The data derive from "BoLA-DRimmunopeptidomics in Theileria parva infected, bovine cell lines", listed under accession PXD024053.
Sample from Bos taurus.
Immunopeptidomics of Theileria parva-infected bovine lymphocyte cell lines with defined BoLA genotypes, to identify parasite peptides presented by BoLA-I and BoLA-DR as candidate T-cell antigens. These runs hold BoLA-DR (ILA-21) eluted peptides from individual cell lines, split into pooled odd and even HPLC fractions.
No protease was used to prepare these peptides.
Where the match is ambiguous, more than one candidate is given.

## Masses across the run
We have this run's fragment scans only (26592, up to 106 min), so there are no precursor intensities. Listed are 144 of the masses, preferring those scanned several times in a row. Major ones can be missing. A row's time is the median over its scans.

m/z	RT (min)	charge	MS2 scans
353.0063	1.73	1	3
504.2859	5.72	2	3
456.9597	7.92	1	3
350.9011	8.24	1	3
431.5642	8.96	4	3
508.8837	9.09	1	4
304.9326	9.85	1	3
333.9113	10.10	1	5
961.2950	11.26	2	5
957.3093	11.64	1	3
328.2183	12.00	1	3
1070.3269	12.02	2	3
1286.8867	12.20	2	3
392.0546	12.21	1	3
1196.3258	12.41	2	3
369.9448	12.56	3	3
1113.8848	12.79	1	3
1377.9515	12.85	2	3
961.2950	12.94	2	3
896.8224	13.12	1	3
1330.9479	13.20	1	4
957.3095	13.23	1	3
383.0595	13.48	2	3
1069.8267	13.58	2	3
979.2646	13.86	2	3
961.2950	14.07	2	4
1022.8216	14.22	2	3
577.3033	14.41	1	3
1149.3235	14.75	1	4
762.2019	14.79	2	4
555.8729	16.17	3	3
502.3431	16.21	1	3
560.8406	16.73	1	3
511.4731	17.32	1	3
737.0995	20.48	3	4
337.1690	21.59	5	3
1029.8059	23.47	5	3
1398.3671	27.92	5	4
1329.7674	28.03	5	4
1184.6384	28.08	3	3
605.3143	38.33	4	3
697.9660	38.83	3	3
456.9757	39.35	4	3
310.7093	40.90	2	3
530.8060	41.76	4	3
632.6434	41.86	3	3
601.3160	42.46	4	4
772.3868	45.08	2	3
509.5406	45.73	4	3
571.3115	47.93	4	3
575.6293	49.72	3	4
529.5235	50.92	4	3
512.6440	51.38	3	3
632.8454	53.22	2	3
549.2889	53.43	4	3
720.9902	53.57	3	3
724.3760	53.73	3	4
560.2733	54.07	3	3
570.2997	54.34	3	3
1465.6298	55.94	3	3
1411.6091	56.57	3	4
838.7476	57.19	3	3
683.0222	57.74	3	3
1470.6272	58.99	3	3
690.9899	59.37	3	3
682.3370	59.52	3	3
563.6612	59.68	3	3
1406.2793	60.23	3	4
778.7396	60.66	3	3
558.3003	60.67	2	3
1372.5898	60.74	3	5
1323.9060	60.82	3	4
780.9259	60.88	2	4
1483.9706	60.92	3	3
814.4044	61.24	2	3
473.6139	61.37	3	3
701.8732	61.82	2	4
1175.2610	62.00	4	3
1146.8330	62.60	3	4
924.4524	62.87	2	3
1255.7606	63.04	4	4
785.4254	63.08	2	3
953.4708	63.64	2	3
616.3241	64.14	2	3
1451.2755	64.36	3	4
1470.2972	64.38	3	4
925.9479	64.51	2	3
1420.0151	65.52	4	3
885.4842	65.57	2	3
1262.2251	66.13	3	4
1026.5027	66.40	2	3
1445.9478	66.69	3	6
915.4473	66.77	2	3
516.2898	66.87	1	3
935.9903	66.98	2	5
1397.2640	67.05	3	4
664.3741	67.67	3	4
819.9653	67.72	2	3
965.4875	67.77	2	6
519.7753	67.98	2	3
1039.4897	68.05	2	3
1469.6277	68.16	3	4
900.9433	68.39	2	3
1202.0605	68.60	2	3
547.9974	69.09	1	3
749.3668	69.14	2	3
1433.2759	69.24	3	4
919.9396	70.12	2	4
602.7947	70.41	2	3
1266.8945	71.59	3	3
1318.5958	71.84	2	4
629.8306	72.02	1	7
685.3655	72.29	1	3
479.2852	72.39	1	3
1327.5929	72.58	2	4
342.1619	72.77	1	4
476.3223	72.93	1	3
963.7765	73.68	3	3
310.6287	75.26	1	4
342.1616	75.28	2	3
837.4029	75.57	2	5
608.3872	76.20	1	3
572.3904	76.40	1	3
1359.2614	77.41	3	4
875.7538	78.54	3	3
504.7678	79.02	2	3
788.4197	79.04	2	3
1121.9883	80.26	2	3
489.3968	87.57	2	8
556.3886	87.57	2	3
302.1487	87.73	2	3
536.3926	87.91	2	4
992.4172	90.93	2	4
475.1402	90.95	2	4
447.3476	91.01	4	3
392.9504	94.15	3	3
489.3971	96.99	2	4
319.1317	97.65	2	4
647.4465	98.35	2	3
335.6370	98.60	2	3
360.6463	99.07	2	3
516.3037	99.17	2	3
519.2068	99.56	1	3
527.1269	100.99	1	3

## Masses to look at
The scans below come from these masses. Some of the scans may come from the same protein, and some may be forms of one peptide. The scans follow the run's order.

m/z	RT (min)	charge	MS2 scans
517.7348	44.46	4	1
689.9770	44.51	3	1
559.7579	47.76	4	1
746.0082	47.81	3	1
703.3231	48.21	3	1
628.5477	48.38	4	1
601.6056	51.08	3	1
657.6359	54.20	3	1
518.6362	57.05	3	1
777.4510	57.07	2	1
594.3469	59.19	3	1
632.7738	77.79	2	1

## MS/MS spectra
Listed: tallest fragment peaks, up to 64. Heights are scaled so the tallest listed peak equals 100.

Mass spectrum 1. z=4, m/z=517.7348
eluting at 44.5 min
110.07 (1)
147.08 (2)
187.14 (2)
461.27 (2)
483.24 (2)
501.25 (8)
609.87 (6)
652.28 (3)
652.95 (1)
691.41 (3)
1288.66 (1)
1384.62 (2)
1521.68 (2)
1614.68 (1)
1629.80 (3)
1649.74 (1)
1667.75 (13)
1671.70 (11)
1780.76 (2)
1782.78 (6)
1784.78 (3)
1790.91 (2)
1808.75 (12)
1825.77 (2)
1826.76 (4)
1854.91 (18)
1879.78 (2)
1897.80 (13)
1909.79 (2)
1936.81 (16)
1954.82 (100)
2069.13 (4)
Candidate sequences:
1) LGDDFRYTERTEWDHQ [very likely]
Explained peaks: 110.07 (imm H), 147.08 (y1), 652.28 (y15+++), 1649.74 (y12-H2O), 1667.75 (y12), 1782.78 (y13), 1784.78 (b14), 1879.78 (y14-H2O), 1897.80 (y14), 1936.81 (y15-H2O), 1954.82 (y15)

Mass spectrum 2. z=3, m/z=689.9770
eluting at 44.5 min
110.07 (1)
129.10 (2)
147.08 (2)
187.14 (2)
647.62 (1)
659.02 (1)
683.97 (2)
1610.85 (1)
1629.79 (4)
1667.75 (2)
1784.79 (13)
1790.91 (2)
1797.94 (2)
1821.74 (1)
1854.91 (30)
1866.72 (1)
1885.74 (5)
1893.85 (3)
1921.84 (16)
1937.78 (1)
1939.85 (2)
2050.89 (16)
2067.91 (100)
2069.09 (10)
Same neutral mass as scan 1, at another charge and at about the same time. Shared peaks include that scan's b14, y1 and y12.
Candidate sequences:
1) LGDDFRYTERTEWDHQ [toss-up]
Explained peaks: 110.07 (imm H), 147.08 (y1), 683.97 (parent-H2O+++), 1667.75 (y12), 1784.79 (b14), 1893.85 (a15), 1921.84 (b15), 1937.78 (y15-NH3), 2067.91 (parent)

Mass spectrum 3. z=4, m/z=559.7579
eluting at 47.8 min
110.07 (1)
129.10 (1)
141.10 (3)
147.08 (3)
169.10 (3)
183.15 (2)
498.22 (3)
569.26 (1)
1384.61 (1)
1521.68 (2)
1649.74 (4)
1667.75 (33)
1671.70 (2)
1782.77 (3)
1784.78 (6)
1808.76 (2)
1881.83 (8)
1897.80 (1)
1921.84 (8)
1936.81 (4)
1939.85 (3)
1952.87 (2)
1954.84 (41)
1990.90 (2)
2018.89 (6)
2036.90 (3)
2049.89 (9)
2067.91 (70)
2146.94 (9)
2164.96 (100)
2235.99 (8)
Compared with scan 1, the neutral mass is about 168.09 Da heavier. The peaks in common include that scan's y1, y12, y13, y14 and y15. Shifted by that mass: that scan's b14 to 1952.87 (b16 here).
Candidate sequences:
1) APLGDDFRYTERTEWDHQ [very likely]
Explained peaks: 110.07 (imm H), 141.10 (a2), 147.08 (y1), 169.10 (b2), 498.22 (internal-PLGDD), 569.26 (b6), 1649.74 (y12-H2O), 1667.75 (y12), 1782.77 (y13), 1897.80 (y14), 1936.81 (y15-H2O), 1952.87 (b16), 1954.84 (y15), 2049.89 (y16-H2O), 2067.91 (y16), 2146.94 (y17-H2O), 2164.96 (y17), 2235.99 (parent)

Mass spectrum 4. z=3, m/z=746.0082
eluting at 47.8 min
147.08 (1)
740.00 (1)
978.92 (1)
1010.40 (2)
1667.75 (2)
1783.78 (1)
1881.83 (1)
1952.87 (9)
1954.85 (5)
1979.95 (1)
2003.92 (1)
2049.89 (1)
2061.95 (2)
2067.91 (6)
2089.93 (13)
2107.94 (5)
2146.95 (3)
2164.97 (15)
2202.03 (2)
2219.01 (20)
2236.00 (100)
Same neutral mass as scan 3, at another charge and at about the same time. Shared peaks include that scan's b16, y1, y12, y16 and y17.
Candidate sequences:
1) APLGDDFRYTERTEWDHQ [very likely]
Explained peaks: 147.08 (y1), 740.00 (parent-H2O+++), 1667.75 (y12), 1952.87 (b16), 2049.89 (y16-H2O), 2061.95 (a17), 2067.91 (y16), 2089.93 (b17), 2146.95 (y17-H2O), 2164.97 (y17), 2236.00 (parent)

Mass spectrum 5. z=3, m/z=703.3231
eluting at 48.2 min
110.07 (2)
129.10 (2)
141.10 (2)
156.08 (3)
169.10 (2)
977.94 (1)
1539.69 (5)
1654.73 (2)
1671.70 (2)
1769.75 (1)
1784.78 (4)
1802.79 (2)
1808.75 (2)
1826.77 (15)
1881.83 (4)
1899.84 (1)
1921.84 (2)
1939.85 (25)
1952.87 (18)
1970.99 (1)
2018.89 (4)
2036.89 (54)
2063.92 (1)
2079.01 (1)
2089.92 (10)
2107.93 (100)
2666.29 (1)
Against scan 3, the neutral mass is about 128.06 Da lighter. The peaks in common include that scan's b2 and b16. Moved by the same mass: that scan's y12 to 1539.69 (y11 here), y13 to 1654.73 (y12 here), y14 to 1769.75 (y13 here), y15 to 1826.77 (y14 here), y16 to 1939.85 (y15 here).
Candidate sequences:
1) APLGDDFRYTERTEWDH [very likely]
Explained peaks: 110.07 (imm H), 141.10 (a2), 156.08 (y1), 169.10 (b2), 1539.69 (y11), 1654.73 (y12), 1769.75 (y13), 1808.75 (y14-H2O), 1826.77 (y14), 1921.84 (y15-H2O), 1939.85 (y15), 1952.87 (b16), 2018.89 (y16-H2O), 2036.89 (y16), 2107.93 (parent)

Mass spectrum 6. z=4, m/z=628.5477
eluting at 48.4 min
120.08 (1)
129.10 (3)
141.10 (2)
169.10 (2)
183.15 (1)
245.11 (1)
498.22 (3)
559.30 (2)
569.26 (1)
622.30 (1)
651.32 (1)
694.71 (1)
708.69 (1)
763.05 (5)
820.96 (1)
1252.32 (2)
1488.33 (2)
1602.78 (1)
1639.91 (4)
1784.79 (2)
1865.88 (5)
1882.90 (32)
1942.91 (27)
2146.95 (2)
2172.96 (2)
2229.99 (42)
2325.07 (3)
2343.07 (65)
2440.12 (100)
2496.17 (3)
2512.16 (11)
Against scan 4, this peptide measures about 275.16 Da heavier. Moved by the same mass: that scan's y12 to 1942.91 (y14 here), y16 to 2343.07 (y18 here), y17 to 2440.12 (y19 here).
Candidate sequences:
1) APLGDDFRYTERTEWDHQFK [very likely]
Explained peaks: 120.08 (imm F), 129.10 (y1-H2O), 141.10 (a2), 169.10 (b2), 498.22 (internal-PLGDD), 559.30 (y4), 569.26 (b6), 1942.91 (y14), 2172.96 (y16), 2229.99 (y17), 2325.07 (y18-H2O), 2343.07 (y18), 2440.12 (y19)

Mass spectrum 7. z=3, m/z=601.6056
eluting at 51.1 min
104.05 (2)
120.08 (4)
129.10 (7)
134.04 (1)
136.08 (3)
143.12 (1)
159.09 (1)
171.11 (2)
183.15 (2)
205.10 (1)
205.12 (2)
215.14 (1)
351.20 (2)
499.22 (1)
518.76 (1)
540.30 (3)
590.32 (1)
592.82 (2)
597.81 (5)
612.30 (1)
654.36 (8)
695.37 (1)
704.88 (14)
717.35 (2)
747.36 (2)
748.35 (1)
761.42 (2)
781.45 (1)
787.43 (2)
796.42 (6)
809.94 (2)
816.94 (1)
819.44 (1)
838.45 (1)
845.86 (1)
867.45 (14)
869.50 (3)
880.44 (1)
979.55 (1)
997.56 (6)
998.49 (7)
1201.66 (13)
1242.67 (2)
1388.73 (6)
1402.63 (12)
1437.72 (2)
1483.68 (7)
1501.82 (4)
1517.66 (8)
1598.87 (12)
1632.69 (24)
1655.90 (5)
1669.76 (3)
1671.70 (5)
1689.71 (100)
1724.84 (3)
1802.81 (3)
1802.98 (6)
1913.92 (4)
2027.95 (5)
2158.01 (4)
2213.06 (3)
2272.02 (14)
Relative to scan 1, this peptide measures about 265.12 Da lighter. Shifted by that mass: that scan's y12 to 1402.63 (y10 here), y13 to 1517.66 (y11 here), y14 to 1632.69 (y12 here), y15 to 1689.71 (y13 here).
Candidate sequences:
1) LGDDFRYTERTEWD [likely]
Explained peaks: 120.08 (imm F), 134.04 (y1), 136.08 (imm Y), 143.12 (a2), 159.09 (imm W), 171.11 (b2), 1402.63 (y10), 1483.68 (b12), 1517.66 (y11), 1632.69 (y12), 1669.76 (b13), 1671.70 (y13-H2O), 1689.71 (y13)
Likely also present: FGPISEVVVVKDRETQ (3+), giving 205.10 (b2), 1388.73 (y12), 1501.82 (y13), 1598.87 (y14), 1655.90 (y15)

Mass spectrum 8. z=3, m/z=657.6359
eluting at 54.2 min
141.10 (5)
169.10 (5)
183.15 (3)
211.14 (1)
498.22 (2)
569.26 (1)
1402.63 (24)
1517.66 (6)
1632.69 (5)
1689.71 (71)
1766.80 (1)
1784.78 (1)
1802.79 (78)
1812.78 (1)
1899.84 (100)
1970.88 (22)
Compared with scan 5, this peptide measures about 137.06 Da lighter. Recurring here: that scan's b2. Moved by the same mass: that scan's y11 to 1402.63 (y10 here), y12 to 1517.66 (y11 here), y13 to 1632.69 (y12 here), y14 to 1689.71 (y13 here), y15 to 1802.79 (y14 here).
Candidate sequences:
1) APLGDDFRYTERTEWD [very likely]
Explained peaks: 141.10 (a2), 169.10 (b2), 183.15 (internal-PL-CO), 211.14 (internal-PL), 498.22 (internal-PLGDD), 569.26 (b6), 1402.63 (y10), 1517.66 (y11), 1632.69 (y12), 1689.71 (y13), 1784.78 (y14-H2O), 1802.79 (y14), 1899.84 (y15), 1970.88 (parent)

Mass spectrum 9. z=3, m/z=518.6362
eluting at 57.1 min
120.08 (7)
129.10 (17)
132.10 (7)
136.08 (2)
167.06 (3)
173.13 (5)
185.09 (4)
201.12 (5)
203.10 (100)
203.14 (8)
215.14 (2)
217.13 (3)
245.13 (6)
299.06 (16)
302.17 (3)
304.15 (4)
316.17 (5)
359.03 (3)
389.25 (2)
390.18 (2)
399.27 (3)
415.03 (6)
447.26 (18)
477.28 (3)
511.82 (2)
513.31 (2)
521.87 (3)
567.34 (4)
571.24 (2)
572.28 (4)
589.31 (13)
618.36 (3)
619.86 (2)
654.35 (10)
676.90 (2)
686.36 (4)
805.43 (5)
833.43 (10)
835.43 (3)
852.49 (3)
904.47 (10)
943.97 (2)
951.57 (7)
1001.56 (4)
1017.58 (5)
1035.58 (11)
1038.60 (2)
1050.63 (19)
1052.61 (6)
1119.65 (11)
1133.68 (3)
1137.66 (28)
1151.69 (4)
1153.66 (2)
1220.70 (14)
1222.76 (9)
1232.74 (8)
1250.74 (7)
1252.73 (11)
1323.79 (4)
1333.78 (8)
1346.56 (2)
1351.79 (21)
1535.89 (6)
Candidate sequences:
1) KLFSKFTVVSITPS [near certain]
Explained peaks: 120.08 (imm F), 173.13 (internal-TV-CO), 185.09 (y2-H2O), 201.12 (internal-TV), 203.10 (y2), 215.14 (internal-IT), 302.17 (internal-SIT), 304.15 (y3), 389.25 (b3), 447.26 (internal-FTVV), 852.49 (b7), 951.57 (b8), 1050.63 (b9), 1119.65 (b10-H2O), 1137.66 (b10), 1222.76 (a11), 1232.74 (b11-H2O), 1250.74 (b11), 1323.79 (a12), 1333.78 (b12-H2O), 1351.79 (b12)

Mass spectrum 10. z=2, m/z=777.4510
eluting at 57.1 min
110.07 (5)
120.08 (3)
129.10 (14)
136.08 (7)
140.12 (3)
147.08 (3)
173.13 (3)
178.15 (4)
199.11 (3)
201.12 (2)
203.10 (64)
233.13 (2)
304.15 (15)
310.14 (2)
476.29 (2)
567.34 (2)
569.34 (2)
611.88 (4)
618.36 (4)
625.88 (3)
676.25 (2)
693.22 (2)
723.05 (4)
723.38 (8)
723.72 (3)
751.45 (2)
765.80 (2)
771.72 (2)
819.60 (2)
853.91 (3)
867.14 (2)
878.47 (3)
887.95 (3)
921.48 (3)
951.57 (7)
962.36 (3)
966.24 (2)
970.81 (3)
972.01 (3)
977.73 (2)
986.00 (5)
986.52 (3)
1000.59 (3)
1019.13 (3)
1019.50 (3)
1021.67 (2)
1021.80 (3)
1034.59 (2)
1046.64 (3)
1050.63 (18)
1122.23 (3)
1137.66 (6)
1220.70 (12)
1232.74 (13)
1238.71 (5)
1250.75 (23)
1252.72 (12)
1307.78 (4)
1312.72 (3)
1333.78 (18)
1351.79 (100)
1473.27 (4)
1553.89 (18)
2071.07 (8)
The same neutral mass as scan 9, at another charge and at about the same time. Shared peaks include that scan's b8, b9, b10, b11, b12, y2 and y3.
Candidate sequences:
1) KLFSKFTVVSITPS [near certain]
Explained peaks: 120.08 (imm F), 173.13 (internal-TV-CO), 199.11 (internal-TP), 201.12 (internal-TV), 203.10 (y2), 304.15 (y3), 476.29 (b4), 569.34 (b10++), 625.88 (b11++), 751.45 (b6), 951.57 (b8), 1050.63 (b9), 1137.66 (b10), 1232.74 (b11-H2O), 1250.75 (b11), 1312.72 (y12), 1333.78 (b12-H2O), 1351.79 (b12), 1553.89 (parent)

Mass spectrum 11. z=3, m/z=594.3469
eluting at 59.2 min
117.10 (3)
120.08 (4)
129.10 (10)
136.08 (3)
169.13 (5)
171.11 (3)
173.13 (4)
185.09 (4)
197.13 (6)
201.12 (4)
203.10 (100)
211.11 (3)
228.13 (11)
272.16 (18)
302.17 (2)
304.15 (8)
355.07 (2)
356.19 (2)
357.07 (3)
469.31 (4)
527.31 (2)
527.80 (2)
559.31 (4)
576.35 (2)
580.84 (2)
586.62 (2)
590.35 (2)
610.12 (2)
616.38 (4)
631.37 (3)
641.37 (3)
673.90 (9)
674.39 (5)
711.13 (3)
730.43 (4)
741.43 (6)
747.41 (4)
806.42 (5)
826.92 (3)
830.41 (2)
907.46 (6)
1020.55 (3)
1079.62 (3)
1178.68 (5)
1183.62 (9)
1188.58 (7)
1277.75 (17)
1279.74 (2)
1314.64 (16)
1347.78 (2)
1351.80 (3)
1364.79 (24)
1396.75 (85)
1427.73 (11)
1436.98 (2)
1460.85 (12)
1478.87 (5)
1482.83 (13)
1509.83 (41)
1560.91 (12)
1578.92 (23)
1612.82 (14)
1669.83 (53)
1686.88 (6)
Relative to scan 10, this peptide measures about 227.13 Da heavier. Recurring here: that scan's y2 and y3. Shifted by that mass: that scan's b8 to 1178.68 (b10 here), b9 to 1277.75 (b11 here), b10 to 1364.79 (b12 here), b12 to 1578.92 (b14 here).
Candidate sequences:
1) VQKLFSKFTVVSITPS [near certain]
Explained peaks: 120.08 (imm F), 185.09 (y2-H2O), 203.10 (y2), 211.11 (b2-NH3), 228.13 (b2), 302.17 (internal-SIT), 304.15 (y3), 469.31 (b4), 580.84 (b10-H2O++), 616.38 (b5), 673.90 (b12-H2O++), 674.39 (b12-NH3++), 730.43 (b13-H2O++), 1079.62 (b9), 1178.68 (b10), 1277.75 (b11), 1364.79 (b12), 1460.85 (b13-NH3), 1560.91 (b14-H2O), 1578.92 (b14)

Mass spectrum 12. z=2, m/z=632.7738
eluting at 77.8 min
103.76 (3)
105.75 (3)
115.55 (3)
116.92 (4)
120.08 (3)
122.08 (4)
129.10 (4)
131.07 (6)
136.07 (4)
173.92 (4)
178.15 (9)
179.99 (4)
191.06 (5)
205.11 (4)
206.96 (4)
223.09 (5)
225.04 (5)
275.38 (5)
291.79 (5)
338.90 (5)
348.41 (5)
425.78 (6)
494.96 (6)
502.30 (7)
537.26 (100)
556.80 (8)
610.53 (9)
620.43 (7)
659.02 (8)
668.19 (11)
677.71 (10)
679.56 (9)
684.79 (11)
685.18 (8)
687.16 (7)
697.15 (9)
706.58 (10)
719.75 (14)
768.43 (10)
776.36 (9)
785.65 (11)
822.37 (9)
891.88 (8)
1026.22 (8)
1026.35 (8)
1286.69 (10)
Candidate sequences: unidentified

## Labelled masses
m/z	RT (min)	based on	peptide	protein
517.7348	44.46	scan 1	LGDDFRYTERTEWDHQ	MAN2A1
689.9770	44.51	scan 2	LGDDFRYTERTEWDHQ (uncertain)	MAN2A1, if the peptide is right
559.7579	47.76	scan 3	APLGDDFRYTERTEWDHQ	MAN2A1
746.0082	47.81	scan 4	APLGDDFRYTERTEWDHQ	MAN2A1
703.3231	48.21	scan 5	APLGDDFRYTERTEWDH	MAN2A1
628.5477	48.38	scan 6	APLGDDFRYTERTEWDHQFK	MAN2A1
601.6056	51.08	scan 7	LGDDFRYTERTEWD (uncertain)	MAN2A1, if the peptide is right
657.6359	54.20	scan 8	APLGDDFRYTERTEWD	MAN2A1
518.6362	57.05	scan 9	KLFSKFTVVSITPS	MAN2A1
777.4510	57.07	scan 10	KLFSKFTVVSITPS	MAN2A1
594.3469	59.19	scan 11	VQKLFSKFTVVSITPS	MAN2A1
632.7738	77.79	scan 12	not assigned	-

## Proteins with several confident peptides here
- Scans 1, 3, 4, 5, 6, 8, 9, 10 and 11: 7 peptides of Alpha-mannosidase (MAN2A1, F1N7T2). These scans cover residues 422-441 and 1098-1113 of its 1168 residues. Scans 2 and 7 may belong here too.